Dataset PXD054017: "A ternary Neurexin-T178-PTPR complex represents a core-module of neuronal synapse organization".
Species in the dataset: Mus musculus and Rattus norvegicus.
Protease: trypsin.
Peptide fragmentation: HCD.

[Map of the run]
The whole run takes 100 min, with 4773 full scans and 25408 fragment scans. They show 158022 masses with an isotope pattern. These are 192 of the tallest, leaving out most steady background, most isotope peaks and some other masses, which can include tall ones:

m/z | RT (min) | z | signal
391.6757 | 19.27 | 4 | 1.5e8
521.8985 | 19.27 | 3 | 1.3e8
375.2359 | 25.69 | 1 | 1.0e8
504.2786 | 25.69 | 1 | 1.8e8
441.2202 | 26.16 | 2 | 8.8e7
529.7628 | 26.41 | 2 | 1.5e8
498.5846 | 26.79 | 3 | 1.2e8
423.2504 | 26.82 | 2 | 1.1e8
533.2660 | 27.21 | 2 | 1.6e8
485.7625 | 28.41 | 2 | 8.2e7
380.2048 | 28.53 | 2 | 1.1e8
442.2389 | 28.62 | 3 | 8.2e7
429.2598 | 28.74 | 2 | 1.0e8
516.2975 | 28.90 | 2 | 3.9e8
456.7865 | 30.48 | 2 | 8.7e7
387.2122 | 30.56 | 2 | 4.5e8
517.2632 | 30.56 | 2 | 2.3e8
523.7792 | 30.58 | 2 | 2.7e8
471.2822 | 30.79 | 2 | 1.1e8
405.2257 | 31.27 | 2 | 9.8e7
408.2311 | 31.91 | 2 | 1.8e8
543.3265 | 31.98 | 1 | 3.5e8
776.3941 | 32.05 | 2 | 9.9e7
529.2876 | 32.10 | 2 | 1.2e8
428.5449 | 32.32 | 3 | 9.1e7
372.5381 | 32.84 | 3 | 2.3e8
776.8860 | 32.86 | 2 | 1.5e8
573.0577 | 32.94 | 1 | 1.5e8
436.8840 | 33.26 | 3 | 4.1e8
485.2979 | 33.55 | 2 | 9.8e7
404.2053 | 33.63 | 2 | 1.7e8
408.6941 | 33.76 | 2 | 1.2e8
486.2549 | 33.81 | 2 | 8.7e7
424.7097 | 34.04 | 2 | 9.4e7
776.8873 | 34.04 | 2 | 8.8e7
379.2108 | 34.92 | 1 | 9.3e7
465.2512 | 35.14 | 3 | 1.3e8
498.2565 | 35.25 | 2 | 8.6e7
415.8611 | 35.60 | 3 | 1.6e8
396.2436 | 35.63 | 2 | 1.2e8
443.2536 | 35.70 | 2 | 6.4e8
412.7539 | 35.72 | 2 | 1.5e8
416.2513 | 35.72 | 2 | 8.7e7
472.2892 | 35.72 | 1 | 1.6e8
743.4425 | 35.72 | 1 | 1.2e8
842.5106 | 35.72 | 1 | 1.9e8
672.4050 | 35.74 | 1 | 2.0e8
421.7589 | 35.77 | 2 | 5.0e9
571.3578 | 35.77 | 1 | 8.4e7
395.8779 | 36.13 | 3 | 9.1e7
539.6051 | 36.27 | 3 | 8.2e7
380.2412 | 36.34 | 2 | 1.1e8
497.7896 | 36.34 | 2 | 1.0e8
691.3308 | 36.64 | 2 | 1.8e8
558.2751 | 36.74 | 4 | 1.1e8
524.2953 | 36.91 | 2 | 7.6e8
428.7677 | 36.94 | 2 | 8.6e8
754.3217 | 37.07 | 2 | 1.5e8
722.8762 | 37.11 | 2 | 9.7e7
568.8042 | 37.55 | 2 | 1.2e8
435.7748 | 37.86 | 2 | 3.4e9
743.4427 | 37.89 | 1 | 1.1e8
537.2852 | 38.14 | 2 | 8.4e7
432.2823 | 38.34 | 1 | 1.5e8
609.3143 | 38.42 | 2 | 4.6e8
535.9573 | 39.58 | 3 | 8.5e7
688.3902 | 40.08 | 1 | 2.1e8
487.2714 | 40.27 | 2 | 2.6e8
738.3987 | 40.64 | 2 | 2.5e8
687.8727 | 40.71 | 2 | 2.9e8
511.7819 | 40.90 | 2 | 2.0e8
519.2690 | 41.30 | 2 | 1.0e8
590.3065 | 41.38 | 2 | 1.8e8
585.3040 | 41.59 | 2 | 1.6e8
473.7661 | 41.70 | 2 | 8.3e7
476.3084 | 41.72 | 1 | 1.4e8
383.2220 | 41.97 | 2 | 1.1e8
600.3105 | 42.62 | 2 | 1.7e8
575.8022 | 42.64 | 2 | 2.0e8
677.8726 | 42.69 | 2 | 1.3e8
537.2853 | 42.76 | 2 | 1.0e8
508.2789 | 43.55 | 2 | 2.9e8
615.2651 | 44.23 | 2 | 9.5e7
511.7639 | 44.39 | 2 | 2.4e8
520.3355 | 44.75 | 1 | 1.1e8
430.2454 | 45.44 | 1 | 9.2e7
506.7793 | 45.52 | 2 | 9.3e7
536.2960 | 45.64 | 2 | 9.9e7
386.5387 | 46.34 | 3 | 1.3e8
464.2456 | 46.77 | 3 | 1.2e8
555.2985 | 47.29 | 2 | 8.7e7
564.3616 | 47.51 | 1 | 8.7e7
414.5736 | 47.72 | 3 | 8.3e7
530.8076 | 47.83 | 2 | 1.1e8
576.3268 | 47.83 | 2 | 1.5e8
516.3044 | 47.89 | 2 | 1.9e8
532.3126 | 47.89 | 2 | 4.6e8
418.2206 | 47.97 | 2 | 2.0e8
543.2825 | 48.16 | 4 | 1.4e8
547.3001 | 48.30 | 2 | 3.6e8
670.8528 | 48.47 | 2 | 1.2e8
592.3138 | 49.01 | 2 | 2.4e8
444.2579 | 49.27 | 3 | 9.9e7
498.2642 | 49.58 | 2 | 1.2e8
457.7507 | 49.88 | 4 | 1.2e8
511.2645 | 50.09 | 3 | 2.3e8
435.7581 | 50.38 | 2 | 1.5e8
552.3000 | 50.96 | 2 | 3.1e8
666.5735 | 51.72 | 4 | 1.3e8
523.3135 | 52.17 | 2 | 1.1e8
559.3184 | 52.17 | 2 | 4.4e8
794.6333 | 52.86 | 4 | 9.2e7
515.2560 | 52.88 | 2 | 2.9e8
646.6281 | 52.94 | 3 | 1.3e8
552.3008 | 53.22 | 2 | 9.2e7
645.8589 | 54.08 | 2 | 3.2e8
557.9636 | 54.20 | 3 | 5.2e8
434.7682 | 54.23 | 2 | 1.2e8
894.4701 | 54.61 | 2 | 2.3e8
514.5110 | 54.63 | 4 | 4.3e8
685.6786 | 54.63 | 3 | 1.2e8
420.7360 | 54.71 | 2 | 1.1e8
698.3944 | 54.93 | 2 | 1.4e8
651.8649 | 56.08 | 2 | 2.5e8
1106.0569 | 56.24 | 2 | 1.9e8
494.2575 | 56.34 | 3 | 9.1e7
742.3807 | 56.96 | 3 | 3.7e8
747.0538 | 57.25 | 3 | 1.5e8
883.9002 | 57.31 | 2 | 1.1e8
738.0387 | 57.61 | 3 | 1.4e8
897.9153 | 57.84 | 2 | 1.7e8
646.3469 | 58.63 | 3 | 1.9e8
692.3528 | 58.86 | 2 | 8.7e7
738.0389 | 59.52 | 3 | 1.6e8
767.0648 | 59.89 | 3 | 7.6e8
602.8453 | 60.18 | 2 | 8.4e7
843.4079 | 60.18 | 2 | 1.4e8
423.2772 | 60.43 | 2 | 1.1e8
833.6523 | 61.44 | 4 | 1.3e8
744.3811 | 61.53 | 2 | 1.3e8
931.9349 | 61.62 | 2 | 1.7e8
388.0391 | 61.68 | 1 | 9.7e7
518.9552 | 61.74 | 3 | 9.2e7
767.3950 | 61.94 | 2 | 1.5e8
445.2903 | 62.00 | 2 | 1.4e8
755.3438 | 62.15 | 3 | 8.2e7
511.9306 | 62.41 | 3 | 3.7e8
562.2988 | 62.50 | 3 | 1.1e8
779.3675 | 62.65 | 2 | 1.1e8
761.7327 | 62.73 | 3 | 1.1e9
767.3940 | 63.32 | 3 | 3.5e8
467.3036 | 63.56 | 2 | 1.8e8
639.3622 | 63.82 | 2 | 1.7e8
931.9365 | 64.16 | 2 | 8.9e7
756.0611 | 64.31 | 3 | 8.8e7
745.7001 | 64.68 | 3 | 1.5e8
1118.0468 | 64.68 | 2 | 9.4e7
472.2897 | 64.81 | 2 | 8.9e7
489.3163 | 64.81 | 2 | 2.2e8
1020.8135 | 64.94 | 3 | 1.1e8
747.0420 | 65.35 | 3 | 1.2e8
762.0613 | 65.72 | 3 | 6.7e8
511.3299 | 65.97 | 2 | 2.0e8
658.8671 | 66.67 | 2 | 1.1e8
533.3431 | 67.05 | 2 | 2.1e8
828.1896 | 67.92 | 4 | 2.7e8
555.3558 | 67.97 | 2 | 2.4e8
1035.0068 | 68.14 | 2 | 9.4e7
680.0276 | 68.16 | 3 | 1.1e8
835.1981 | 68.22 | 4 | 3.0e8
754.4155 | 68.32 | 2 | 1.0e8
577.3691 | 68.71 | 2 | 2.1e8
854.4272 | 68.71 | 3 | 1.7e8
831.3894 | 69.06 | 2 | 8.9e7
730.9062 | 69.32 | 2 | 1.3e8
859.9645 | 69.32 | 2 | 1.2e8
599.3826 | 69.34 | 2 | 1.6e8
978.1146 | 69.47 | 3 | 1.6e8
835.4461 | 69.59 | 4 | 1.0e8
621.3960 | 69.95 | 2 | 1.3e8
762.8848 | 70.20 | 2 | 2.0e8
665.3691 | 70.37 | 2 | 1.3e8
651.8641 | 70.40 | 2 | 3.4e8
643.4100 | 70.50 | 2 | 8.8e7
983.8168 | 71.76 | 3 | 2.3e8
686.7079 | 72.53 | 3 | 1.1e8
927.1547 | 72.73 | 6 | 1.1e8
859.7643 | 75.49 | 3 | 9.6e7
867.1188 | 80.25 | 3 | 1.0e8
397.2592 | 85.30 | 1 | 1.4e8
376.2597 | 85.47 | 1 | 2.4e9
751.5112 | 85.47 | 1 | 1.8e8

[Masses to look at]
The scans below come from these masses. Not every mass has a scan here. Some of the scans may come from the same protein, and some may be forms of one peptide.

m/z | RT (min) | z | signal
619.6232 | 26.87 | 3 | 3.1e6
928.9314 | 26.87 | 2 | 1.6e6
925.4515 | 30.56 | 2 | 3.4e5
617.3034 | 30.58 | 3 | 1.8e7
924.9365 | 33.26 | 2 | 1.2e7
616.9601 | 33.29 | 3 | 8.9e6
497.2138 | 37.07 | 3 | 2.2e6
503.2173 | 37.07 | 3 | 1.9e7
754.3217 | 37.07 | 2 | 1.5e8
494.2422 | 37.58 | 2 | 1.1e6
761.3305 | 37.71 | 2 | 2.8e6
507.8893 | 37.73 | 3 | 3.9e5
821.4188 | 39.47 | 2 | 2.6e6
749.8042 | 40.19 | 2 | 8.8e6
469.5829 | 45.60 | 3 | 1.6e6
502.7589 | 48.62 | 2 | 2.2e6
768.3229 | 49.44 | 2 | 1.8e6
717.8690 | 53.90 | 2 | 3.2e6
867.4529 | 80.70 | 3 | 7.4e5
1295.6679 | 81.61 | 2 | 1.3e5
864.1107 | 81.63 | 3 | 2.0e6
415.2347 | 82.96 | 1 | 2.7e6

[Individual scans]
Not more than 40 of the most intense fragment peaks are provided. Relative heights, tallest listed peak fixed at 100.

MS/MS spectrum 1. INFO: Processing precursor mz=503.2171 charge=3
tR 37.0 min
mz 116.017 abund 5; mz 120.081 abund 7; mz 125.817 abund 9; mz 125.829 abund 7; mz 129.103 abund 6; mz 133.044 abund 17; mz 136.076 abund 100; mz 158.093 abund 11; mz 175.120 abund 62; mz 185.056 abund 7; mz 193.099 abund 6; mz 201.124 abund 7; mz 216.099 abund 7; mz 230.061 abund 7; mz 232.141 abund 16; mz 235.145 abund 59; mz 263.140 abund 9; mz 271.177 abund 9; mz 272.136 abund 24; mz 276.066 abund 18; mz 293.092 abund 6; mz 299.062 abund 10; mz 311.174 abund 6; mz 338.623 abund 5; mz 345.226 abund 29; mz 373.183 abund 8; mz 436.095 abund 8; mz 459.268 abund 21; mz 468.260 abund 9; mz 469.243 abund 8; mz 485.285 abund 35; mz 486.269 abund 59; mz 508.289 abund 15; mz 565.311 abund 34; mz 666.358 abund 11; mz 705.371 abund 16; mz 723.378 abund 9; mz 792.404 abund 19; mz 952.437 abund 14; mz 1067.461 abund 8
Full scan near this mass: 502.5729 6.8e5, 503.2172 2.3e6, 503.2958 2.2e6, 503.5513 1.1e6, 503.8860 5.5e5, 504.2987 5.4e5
Annotated peaks: 175.120 y1 +R, 232.141 y2 +G, 345.226 y3 +L, 508.289 y4 +Y, 565.311 y5 +G, 666.358 y6 +T, 723.378 y7 +G, 263.140 b2 +YV, 158.093 y1-NH3, 705.371 y7-H2O, 792.404 y8-H2O, 952.437 y9-H2O, 1067.461 y10-H2O, 235.145 a2, 216.099 int(GTG), 276.066 int(C(cam)D), 436.095 int(C(cam)DC(cam)), 133.044 imm C(cam), 136.076 imm Y
Sequences that fit:
1) YVC(cam)DC(cam)SGTGYLGR | almost certain

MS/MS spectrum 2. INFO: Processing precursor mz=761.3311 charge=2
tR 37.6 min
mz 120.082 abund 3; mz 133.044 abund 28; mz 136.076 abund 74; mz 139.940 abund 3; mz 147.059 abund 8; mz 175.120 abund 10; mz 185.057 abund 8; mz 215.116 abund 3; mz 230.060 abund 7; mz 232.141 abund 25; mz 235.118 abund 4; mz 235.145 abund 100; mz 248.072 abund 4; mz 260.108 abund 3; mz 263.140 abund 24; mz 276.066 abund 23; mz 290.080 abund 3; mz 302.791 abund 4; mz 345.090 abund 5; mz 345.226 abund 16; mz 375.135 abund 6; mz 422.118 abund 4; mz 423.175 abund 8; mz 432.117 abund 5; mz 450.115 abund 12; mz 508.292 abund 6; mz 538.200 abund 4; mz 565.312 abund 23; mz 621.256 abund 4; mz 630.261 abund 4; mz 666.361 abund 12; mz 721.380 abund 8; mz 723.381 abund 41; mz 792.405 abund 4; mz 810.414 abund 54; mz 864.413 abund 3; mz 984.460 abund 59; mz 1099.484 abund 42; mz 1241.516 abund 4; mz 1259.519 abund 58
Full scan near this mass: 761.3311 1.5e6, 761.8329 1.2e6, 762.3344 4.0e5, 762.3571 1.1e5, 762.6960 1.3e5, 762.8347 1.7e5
Compared with scan 1, the neutral mass is about 14.02 Da heavier. The peaks in common include that scan's b2, y1, y2, y3, y4, y5, y6 and y7.
Annotated peaks: 175.120 y1 +R, 232.141 y2 +G, 345.226 y3 +L, 508.292 y4 +Y, 565.312 y5 +G, 666.361 y6 +T, 723.381 y7 +G, 810.414 y8 +S, 984.460 y9 +C(pam), 1099.484 y10 +D, 1259.519 y11 +C(cam), 630.261 y11++, 263.140 b2 +YV, 423.175 b3 +C(cam), 538.200 b4 +D, 215.116 y2-NH3, 792.405 y8-H2O, 1241.516 y11-H2O, 621.256 y11-H2O++, 235.145 a2, 248.072 int(C(cam)D-CO), 260.108 int(VC(cam)), 276.066 int(C(cam)D), 290.080 int(DC(pam)), 375.135 int(VC(cam)D), 450.115 int(C(cam)DC(pam)), 133.044 imm C(cam), 136.076 imm Y
Sequences that fit:
1) YVC(cam)DC(pam)SGTGYLGR | highly likely

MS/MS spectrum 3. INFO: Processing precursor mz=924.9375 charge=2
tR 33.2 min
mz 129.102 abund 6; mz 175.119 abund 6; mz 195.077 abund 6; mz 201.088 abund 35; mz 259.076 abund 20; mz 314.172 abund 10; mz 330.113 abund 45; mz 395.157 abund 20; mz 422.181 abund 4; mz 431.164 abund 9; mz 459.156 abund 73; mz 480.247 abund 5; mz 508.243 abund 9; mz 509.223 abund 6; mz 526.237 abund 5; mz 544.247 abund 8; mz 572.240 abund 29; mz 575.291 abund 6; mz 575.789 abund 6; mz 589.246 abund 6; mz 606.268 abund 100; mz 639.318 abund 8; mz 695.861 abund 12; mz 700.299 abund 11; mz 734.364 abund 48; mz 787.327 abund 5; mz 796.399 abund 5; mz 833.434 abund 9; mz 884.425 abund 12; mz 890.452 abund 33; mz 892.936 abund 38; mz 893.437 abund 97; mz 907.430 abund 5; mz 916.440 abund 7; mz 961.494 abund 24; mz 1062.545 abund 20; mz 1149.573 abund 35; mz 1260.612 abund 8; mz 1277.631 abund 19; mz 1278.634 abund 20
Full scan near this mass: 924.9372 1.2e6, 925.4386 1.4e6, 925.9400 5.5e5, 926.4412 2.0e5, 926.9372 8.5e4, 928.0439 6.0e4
Annotated peaks: 175.119 y1 +R, 422.181 y3 +C(cam)S, 606.268 y5 +PS, 734.364 y6 +K, 833.434 y7 +V, 890.452 y8 +G, 961.494 y9 +A, 1062.545 y10 +T, 1149.573 y11 +S, 575.291 y11++, 1277.631 y12 +Q, 639.318 y12++, 695.861 y13++ +I, 259.076 b2 +(pyro)-QM(ox), 330.113 b3 +A, 459.156 b4 +E, 572.240 b5 +I, 700.299 b6 +Q, 787.327 b7 +S, 589.246 y5-NH3, 1260.612 y12-NH3, 195.077 b2-CH4SO, 395.157 b4-CH4SO, 508.243 b5-CH4SO, 431.164 a4, 544.247 a5, 892.936 parent-CH4SO++, 201.088 int(AE), 314.172 int(AEI), 575.789 y11++ M+1, 1278.634 y12 M+1
Sequences that fit:
1) (pyro)-QM(ox)AEIQSTAGVKPSC(cam)SR | almost certain

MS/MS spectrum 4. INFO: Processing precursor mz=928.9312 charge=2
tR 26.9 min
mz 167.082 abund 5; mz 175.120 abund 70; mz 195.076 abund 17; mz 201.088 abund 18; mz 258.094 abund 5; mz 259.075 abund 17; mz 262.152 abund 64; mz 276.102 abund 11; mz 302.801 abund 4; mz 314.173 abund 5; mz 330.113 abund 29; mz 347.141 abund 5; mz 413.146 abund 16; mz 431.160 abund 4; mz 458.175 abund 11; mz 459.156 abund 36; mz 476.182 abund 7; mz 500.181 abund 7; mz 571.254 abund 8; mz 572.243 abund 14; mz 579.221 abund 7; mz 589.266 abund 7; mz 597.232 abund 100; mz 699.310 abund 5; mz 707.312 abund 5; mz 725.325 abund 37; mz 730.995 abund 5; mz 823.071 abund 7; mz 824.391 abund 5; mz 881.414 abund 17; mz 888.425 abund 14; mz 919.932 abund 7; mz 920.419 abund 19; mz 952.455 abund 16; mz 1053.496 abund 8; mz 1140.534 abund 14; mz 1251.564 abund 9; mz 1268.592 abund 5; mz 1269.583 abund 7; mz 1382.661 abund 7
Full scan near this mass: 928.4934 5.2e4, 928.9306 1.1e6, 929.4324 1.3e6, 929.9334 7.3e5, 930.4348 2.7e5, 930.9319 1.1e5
Annotated peaks: 175.120 y1 +R, 262.152 y2 +S, 413.146 y3 +C(triox), 500.181 y4 +S, 597.232 y5 +P, 725.325 y6 +K, 824.391 y7 +V, 881.414 y8 +G, 952.455 y9 +A, 1053.496 y10 +T, 1140.534 y11 +S, 1268.592 y12 +Q, 276.102 b2 +QM(ox), 347.141 b3 +A, 476.182 b4 +E, 589.266 b5 +I, 579.221 y5-H2O, 707.312 y6-H2O, 1251.564 y12-NH3, 258.094 b2-H2O, 259.075 b2-NH3, 330.113 b3-NH3, 458.175 b4-H2O, 459.156 b4-NH3, 571.254 b5-H2O, 572.243 b5-NH3, 699.310 b6-H2O, 919.932 parent-H2O++, 920.419 parent-NH3++, 201.088 int(AE), 314.173 int(AEI)
Sequences that fit:
1) QM(ox)AEIQSTAGVKPSC(triox)SR | highly likely

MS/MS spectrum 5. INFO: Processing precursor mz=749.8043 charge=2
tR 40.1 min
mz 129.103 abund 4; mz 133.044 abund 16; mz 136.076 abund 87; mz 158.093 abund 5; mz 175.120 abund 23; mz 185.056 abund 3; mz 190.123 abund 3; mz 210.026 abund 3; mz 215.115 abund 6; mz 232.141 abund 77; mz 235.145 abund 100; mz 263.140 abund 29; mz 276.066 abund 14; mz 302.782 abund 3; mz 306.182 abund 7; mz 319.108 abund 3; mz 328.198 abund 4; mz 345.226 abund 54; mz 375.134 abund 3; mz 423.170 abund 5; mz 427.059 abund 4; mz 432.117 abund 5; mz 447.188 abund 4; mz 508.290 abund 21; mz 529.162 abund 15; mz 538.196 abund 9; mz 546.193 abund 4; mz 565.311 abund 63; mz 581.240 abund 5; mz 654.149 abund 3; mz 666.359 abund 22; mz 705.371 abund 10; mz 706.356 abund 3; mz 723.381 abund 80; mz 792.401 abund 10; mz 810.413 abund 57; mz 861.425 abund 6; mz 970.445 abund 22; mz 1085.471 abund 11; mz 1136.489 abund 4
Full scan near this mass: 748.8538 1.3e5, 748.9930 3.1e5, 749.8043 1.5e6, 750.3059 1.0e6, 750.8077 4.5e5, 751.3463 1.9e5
Relative to scan 1, the neutral mass is about 9.04 Da lighter. The peaks in common include scan 1's b2, y1, y2, y3, y4, y5, y6 and y7.
Annotated peaks: 175.120 y1 +R, 232.141 y2 +G, 345.226 y3 +L, 508.290 y4 +Y, 565.311 y5 +G, 666.359 y6 +T, 723.381 y7 +G, 810.413 y8 +S, 970.445 y9 +C(cam), 1085.471 y10 +D, 263.140 b2 +YV, 529.162 b4 +C(triox)D, 158.093 y1-NH3, 215.115 y2-NH3, 328.198 y3-NH3, 705.371 y7-H2O, 706.356 y7-NH3, 792.401 y8-H2O, 235.145 a2, 276.066 int(DC(cam)), 427.059 int(C(triox)DC(cam)), 133.044 imm C(cam), 136.076 imm Y
Sequences that fit:
1) YVC(triox)DC(cam)SGTGYLGR | highly likely

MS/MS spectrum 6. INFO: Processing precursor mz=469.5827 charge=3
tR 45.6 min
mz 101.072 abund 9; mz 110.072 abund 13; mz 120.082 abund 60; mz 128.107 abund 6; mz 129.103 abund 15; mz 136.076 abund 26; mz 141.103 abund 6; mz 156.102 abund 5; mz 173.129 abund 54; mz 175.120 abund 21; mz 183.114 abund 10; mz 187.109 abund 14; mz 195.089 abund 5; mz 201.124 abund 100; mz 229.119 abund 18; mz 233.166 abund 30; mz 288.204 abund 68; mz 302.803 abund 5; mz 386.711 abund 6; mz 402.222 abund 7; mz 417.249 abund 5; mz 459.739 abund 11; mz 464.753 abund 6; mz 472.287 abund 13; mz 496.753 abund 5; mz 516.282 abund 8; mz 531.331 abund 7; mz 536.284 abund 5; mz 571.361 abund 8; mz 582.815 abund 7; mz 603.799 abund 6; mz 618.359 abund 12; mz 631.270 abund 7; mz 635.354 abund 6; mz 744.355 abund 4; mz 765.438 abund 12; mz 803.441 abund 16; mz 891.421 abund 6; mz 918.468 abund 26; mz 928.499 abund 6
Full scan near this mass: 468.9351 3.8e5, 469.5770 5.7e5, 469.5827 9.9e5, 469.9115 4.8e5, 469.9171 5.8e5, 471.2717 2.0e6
Annotated peaks: 175.120 y1 +R, 288.204 y2 +I, 531.331 y4 +KD, 618.359 y5 +S, 803.441 y7 +GQ, 402.222 y7++, 918.468 y8 +D, 459.739 y8++, 516.282 y9++ +I, 229.119 b2 +DL, 201.124 a2, 101.072 imm Q, 120.082 imm F
Sequences that fit:
1) DLFIDGQSKDIR | almost certain

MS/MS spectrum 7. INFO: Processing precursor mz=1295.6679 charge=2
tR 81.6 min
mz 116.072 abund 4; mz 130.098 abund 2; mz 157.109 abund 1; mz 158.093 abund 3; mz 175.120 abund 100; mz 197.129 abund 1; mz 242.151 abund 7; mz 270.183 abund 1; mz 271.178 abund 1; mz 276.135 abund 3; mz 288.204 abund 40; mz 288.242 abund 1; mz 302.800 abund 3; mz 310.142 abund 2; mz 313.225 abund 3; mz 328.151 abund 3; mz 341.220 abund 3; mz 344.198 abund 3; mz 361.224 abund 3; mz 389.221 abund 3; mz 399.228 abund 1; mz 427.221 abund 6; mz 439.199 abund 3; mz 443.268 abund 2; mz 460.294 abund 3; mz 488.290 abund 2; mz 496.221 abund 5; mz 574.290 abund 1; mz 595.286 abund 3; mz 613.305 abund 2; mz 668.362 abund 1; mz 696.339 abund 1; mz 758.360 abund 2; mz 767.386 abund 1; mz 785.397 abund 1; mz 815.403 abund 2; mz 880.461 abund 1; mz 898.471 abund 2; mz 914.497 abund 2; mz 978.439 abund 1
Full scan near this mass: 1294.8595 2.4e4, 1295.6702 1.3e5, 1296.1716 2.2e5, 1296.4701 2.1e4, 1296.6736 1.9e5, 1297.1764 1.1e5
Annotated peaks: 175.120 y1 +R, 288.204 y2 +I, 439.199 y3 +C(triox), 496.221 y4 +G, 595.286 y5 +V, 758.360 y6 +Y, 978.439 y8 +YG, 242.151 b3 +AGL, 341.220 b4 +V, 488.290 b5 +F, 914.497 b9, 157.109 y1-H2O, 158.093 y1-NH3, 271.178 y2-NH3, 313.225 a4, 460.294 a5, 270.183 int(GLV), 310.142 int(PTE-H2O), 328.151 int(PTE), 344.198 int(VFP), 427.221 int(PTEV), 613.305 int(PTEVW)
Sequences that fit:
1) AGLVFPTEVWTALLNYGYVGC(triox)IR | highly likely

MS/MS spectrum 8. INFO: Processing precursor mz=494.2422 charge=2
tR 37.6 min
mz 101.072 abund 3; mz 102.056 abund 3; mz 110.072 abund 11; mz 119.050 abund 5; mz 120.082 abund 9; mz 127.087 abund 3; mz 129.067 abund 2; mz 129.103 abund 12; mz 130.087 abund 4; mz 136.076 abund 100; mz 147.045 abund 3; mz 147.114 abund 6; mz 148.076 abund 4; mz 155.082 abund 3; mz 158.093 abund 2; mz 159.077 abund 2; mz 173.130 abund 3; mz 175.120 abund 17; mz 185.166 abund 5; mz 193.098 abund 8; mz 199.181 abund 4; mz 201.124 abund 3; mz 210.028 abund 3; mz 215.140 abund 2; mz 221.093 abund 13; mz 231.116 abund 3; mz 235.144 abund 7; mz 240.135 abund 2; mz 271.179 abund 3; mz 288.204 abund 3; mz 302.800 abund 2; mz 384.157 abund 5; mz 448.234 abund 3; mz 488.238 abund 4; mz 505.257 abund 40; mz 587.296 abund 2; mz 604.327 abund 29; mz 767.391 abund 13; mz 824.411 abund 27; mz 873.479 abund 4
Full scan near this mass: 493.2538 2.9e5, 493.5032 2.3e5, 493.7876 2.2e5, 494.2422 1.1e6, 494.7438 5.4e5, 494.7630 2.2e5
Annotated peaks: 175.120 y1 +R, 288.204 y2 +I, 448.234 y3 +C(cam), 505.257 y4 +G, 604.327 y5 +V, 767.391 y6 +Y, 824.411 y7 +G, 221.093 b2 +YG, 384.157 b3 +Y, 158.093 y1-NH3, 271.179 y2-NH3, 587.296 y5-NH3, 193.098 a2, 136.076 imm Y
Sequences that fit:
1) YGYVGC(cam)IR | almost certain

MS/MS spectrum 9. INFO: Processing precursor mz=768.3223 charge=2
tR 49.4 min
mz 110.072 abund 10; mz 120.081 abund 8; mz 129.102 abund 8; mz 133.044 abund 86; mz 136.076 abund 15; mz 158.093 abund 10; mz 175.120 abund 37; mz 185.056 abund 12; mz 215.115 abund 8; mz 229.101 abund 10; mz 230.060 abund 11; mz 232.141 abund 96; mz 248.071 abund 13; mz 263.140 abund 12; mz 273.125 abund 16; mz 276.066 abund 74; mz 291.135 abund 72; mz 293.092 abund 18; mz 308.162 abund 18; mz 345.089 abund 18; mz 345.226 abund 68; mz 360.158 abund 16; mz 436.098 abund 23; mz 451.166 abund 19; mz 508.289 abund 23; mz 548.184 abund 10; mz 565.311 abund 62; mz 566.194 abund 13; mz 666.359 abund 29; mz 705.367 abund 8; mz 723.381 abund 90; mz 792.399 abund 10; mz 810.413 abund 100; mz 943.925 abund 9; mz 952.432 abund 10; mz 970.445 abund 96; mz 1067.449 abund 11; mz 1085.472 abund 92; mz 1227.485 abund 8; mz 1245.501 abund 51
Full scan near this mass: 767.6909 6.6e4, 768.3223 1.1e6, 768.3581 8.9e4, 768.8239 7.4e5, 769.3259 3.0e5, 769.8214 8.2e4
Compared with scan 1, this peptide measures about 28.00 Da heavier. Recurring here: that scan's y1, y2, y3, y4, y5, y6 and y7. Shifted by that mass: that scan's b2 to 291.135.
Annotated peaks: 175.120 y1 +R, 232.141 y2 +G, 345.226 y3 +L, 508.289 y4 +Y, 565.311 y5 +G, 666.359 y6 +T, 723.381 y7 +G, 810.413 y8 +S, 970.445 y9 +C(cam), 1085.472 y10 +D, 1245.501 y11 +C(cam), 291.135 b2 +(fo)-YV, 451.166 b3 +C(cam), 566.194 b4 +D, 158.093 y1-NH3, 215.115 y2-NH3, 705.367 y7-H2O, 792.399 y8-H2O, 952.432 y9-H2O, 1227.485 y11-H2O, 273.125 b2-H2O, 548.184 b4-H2O, 263.140 a2, 230.060 int(C(cam)S-H2O), 248.071 int(C(cam)S), 276.066 int(C(cam)D), 436.098 int(C(cam)DC(cam)), 133.044 imm C(cam), 136.076 imm Y
Sequences that fit:
1) (fo)-YVC(cam)DC(cam)SGTGYLGR | highly likely

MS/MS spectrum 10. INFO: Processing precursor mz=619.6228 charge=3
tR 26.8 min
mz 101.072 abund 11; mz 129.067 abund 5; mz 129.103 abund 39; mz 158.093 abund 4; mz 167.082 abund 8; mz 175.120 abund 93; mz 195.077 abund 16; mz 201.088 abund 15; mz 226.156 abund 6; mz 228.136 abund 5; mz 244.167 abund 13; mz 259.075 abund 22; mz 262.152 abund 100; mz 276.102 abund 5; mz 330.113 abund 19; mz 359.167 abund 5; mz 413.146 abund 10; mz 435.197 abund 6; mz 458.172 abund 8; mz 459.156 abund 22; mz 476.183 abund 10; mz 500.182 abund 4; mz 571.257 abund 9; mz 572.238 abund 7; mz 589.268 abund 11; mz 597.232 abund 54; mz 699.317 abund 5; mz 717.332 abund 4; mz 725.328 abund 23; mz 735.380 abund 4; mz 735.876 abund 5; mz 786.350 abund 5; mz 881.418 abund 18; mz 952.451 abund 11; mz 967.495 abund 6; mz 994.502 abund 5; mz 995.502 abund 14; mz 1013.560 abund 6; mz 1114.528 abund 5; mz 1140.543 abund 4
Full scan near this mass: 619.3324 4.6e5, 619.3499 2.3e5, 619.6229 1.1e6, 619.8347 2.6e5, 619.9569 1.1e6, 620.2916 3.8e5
Same neutral mass as scan 4, in a different charge state and at about the same time. Shared peaks include that scan's y2, y3, y4, y5, y6, y8, y9 and y11.
Annotated peaks: 175.120 y1 +R, 262.152 y2 +S, 413.146 y3 +C(triox), 500.182 y4 +S, 597.232 y5 +P, 725.328 y6 +K, 881.418 y8 +GV, 952.451 y9 +A, 1140.543 y11 +ST, 276.102 b2 +QM(ox), 476.183 b4 +AE, 589.268 b5 +I, 717.332 b6 +Q, 158.093 y1-NH3, 259.075 b2-NH3, 330.113 b3-NH3, 458.172 b4-H2O, 459.156 b4-NH3, 571.257 b5-H2O, 572.238 b5-NH3, 699.317 b6-H2O, 786.350 b7-H2O, 1114.528 b11-H2O, 101.072 a1, 129.067 int(AG), 201.088 int(AE), 226.156 int(KP), 228.136 int(AGV)
Sequences that fit:
1) QM(ox)AEIQSTAGVKPSC(triox)SR | highly likely

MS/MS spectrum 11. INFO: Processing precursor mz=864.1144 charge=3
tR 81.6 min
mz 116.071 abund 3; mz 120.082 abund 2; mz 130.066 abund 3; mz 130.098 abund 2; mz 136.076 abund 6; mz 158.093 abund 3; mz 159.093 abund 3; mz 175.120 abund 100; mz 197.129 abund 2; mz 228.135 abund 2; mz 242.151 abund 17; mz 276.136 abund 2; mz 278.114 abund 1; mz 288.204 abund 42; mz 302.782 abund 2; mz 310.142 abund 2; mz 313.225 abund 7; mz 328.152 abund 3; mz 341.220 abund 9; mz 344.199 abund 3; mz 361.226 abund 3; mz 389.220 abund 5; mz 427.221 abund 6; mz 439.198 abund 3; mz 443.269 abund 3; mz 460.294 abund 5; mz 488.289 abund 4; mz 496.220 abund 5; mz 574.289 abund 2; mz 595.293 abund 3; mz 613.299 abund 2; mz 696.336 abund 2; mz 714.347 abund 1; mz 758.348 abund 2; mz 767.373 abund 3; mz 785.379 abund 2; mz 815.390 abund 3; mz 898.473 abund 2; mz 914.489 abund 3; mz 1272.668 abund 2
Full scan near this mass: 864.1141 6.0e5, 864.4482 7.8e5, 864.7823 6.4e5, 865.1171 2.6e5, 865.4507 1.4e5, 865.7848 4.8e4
The same neutral mass as scan 7, at another charge and at about the same time. Shared peaks include that scan's b4, b5, y1, y2, y3, y4, y5 and y6.
Annotated peaks: 175.120 y1 +R, 288.204 y2 +I, 439.198 y3 +C(triox), 496.220 y4 +G, 595.293 y5 +V, 758.348 y6 +Y, 242.151 b3 +AGL, 341.220 b4 +V, 488.289 b5 +F, 1272.668 b12, 158.093 y1-NH3, 313.225 a4, 460.294 a5, 228.135 int(LN), 278.114 int(NY), 310.142 int(PTE-H2O), 328.152 int(PTE), 344.199 int(VFP), 427.221 int(PTEV), 613.299 int(PTEVW), 714.347 int(PTEVWT), 120.082 imm F, 136.076 imm Y, 159.093 imm W
Sequences that fit:
1) AGLVFPTEVWTALLNYGYVGC(triox)IR | highly likely

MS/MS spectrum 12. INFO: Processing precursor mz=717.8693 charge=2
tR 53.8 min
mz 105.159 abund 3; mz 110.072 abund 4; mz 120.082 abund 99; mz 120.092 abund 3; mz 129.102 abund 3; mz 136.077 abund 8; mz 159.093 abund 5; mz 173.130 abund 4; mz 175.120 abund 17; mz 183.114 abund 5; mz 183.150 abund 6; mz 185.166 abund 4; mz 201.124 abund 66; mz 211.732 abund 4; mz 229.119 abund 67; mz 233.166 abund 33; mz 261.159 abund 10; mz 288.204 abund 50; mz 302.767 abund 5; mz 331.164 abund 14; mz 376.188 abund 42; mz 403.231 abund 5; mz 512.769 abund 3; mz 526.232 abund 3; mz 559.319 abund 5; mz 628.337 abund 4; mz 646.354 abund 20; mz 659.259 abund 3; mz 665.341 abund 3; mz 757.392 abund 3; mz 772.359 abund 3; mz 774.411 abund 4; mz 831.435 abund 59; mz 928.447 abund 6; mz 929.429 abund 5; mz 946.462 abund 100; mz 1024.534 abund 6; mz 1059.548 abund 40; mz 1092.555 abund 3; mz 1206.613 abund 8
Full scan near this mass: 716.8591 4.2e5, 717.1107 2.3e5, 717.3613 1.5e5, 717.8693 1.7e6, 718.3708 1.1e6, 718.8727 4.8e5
Relative to scan 6, the neutral mass is about 28.00 Da heavier. Shared peaks include scan 6's b2, y1 and y2. Moved by the same mass: that scan's y4 to 559.319, y5 to 646.354, y7 to 831.435, y8 to 946.462.
Annotated peaks: 175.120 y1 +R, 288.204 y2 +I, 403.231 y3 +D, 559.319 y4 +K(fo), 646.354 y5 +S, 774.411 y6 +Q, 831.435 y7 +G, 946.462 y8 +D, 1059.548 y9 +I, 1206.613 y10 +F, 229.119 b2 +DL, 376.188 b3 +F, 628.337 y5-H2O, 757.392 y6-NH3, 928.447 y8-H2O, 929.429 y8-NH3, 772.359 b7-NH3, 201.124 a2, 233.166 int(LF-CO), 261.159 int(LF), 120.082 imm F
Sequences that fit:
1) DLFIDGQSK(fo)DIR | highly likely

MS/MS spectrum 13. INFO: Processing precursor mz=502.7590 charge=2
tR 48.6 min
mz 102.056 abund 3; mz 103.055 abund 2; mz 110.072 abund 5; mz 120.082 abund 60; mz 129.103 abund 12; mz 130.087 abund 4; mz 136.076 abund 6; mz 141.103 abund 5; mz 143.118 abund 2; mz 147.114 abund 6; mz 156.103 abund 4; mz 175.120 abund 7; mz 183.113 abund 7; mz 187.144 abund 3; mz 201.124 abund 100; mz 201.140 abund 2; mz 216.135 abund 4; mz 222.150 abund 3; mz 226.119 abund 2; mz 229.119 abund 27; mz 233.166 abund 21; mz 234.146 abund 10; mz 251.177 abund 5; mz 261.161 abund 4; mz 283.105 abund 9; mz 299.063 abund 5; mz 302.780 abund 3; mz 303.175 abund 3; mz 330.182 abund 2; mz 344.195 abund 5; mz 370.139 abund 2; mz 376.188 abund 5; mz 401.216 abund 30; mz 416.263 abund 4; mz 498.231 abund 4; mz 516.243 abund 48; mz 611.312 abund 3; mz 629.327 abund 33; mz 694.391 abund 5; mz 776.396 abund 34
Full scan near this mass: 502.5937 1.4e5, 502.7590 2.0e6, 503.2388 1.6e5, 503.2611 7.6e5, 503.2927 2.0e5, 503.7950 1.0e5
Relative to scan 6, this peptide measures about 402.22 Da lighter. Recurring here: scan 6's b2. Shifted by that mass: that scan's y5 to 216.135 (y2 here), y7 to 401.216 (y4 here), y8 to 516.243 (y5 here).
Annotated peaks: 147.114 y1 +K, 216.135 y2 +S(-h2o), 344.195 y3 +Q, 401.216 y4 +G, 516.243 y5 +D, 629.327 y6 +I, 776.396 y7 +F, 229.119 b2 +DL, 376.188 b3 +F, 129.103 y1-H2O, 130.087 y1-NH3, 498.231 y5-H2O, 611.312 y6-H2O, 201.124 a2, 233.166 int(LF-CO), 261.161 int(LF), 370.139 int(DGQS(-h2o)), 120.082 imm F
Sequences that fit:
1) DLFIDGQS(-h2o)K | more likely than not
2) DLFID(-h2o)GQSK | less likely
Localization is not certain.

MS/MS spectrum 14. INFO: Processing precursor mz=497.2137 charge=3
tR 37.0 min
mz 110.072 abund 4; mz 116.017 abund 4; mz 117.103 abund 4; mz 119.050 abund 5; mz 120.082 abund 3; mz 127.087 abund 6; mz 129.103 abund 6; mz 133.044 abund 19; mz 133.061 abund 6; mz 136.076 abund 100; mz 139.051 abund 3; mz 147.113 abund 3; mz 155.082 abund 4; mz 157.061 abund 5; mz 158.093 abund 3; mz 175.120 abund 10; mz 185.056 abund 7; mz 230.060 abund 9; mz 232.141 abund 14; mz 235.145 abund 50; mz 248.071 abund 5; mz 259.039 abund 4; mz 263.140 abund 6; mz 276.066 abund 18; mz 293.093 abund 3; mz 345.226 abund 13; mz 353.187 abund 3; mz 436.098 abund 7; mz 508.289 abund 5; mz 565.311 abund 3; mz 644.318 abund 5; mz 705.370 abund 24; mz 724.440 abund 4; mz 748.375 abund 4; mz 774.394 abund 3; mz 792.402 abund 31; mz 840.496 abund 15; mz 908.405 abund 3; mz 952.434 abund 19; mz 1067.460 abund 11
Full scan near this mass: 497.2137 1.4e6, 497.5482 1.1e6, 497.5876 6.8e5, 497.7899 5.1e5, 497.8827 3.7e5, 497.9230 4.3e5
Relative to scan 1, the neutral mass is about 18.01 Da lighter. The peaks in common include that scan's b2, y1, y2, y3, y4 and y5. Shifted by that mass: scan 1's y7 to 705.370.
Annotated peaks: 175.120 y1 +R, 232.141 y2 +G, 345.226 y3 +L, 508.289 y4 +Y, 565.311 y5 +G, 705.370 y7 +GT(-h2o), 353.187 y7++, 792.402 y8 +S, 952.434 y9 +C(cam), 1067.460 y10 +D, 263.140 b2 +YV, 158.093 y1-NH3, 774.394 y8-H2O, 235.145 a2, 230.060 int(C(cam)S-H2O), 248.071 int(C(cam)S), 276.066 int(C(cam)D), 436.098 int(C(cam)DC(cam)), 133.044 imm C(cam), 136.076 imm Y
Sequences that fit:
1) YVC(cam)DC(cam)SGT(-h2o)GYLGR | highly likely

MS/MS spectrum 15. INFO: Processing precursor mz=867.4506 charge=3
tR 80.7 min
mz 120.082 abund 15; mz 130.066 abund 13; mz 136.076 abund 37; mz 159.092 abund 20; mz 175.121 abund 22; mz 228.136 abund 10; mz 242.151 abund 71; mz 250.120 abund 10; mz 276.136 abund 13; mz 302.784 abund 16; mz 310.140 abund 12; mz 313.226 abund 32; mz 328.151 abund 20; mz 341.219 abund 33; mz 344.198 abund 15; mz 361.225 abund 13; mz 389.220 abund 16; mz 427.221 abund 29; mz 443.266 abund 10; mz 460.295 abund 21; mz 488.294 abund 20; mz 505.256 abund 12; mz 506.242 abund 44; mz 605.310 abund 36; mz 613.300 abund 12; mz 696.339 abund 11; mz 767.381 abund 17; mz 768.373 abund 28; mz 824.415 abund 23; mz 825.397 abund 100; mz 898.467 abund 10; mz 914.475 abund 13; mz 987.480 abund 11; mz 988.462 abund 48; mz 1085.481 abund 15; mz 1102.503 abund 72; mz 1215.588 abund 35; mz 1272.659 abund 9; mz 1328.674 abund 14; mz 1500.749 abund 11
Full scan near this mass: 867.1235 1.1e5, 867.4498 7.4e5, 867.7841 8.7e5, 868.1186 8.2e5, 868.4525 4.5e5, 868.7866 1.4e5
Annotated peaks: none
Sequences that fit: not identified

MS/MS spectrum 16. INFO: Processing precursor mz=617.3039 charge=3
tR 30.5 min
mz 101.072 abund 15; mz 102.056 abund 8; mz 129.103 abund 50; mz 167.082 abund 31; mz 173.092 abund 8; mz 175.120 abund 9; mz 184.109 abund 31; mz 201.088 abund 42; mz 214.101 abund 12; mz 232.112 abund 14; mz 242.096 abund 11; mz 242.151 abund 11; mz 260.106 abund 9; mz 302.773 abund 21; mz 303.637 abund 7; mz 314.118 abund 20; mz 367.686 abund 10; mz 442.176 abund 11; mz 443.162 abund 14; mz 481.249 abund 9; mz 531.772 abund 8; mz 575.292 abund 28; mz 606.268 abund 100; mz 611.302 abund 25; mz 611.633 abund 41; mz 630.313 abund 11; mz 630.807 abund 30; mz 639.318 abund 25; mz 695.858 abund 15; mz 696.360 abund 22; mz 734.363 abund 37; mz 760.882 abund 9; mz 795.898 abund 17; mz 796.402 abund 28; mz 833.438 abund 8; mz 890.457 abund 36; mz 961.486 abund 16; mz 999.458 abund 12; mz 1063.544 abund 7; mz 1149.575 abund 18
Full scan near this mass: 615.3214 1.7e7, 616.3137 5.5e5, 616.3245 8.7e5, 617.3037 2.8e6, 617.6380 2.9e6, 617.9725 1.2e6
Against scan 3, the neutral mass is about 1.03 Da heavier. Shared peaks include that scan's y6, y7, y8, y9, y11, y11++, y12++ and y13++. Moved by the same mass: that scan's b2 to 260.106.
Annotated peaks: 175.120 y1 +R, 606.268 y5, 303.637 y5++, 734.363 y6 +K, 367.686 y6++, 833.438 y7 +V, 890.457 y8 +G, 961.486 y9 +A, 481.249 y9++, 531.772 y10++ +T, 1149.575 y11 +S, 575.292 y11++, 639.318 y12++ +Q, 695.858 y13++ +I, 795.898 y15++ +AE, 260.106 b2 +QM, 630.313 y12-H2O++, 630.807 y12-NH3++, 242.096 b2-H2O, 314.118 b3-NH3, 442.176 b4-H2O, 443.162 b4-NH3, 999.458 b10-H2O, 101.072 a1, 232.112 a2, 611.302 parent-H2O+++, 611.633 parent-NH3+++, 173.092 int(TA), 201.088 int(AE), 242.151 int(IQ), 102.056 imm E, 696.360 y13++ M+1, 796.402 y15++ M+1
Sequences that fit:
1) QMAEIQSTAGVKPSC(cam)SR | almost certain

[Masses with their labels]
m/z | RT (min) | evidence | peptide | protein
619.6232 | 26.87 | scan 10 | QM(ox)AEIQSTAGVKPSC(triox)SR | Nrxn1
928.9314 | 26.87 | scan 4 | QM(ox)AEIQSTAGVKPSC(triox)SR | Nrxn1
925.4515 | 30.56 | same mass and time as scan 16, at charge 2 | QMAEIQSTAGVKPSC(cam)SR | Nrxn1
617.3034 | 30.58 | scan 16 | QMAEIQSTAGVKPSC(cam)SR | Nrxn1
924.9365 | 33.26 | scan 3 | (pyro)-QM(ox)AEIQSTAGVKPSC(cam)SR | Nrxn1
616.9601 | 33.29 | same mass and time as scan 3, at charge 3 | (pyro)-QM(ox)AEIQSTAGVKPSC(cam)SR | Nrxn1
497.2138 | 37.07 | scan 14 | YVC(cam)DC(cam)SGT(-h2o)GYLGR | Nrxn1
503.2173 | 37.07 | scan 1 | YVC(cam)DC(cam)SGTGYLGR | Nrxn1
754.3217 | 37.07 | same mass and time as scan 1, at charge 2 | YVC(cam)DC(cam)SGTGYLGR | Nrxn1
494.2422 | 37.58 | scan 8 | YGYVGC(cam)IR | Nrxn1 (or a close relative)
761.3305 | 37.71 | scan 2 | YVC(cam)DC(pam)SGTGYLGR | Nrxn1
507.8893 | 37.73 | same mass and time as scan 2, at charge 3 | YVC(cam)DC(pam)SGTGYLGR | Nrxn1
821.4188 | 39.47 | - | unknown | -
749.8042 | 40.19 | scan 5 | YVC(triox)DC(cam)SGTGYLGR | Nrxn1
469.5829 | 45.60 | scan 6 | DLFIDGQSKDIR | Nrxn1
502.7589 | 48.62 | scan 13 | DLFIDGQS(-h2o)K (uncertain) | Nrxn1, if the peptide is right
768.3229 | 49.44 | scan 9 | (fo)-YVC(cam)DC(cam)SGTGYLGR | Nrxn1
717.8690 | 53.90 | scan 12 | DLFIDGQSK(fo)DIR | Nrxn1
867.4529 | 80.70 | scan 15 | unknown | -
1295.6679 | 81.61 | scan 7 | AGLVFPTEVWTALLNYGYVGC(triox)IR | Nrxn1
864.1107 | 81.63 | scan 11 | AGLVFPTEVWTALLNYGYVGC(triox)IR | Nrxn1
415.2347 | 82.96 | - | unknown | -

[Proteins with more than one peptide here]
- Scans 1, 2, 3, 4, 5, 6, 7, 8, 9, 10, 11, 12, 14 and 16: 5 peptides of Neurexin-1 (Nrxn1, Q63372, Rattus norvegicus). These scans cover residues 646-697 and 721-733 of its 1530 residues. 1 of the peptides could also come from a close relative. Scan 13 may belong here too.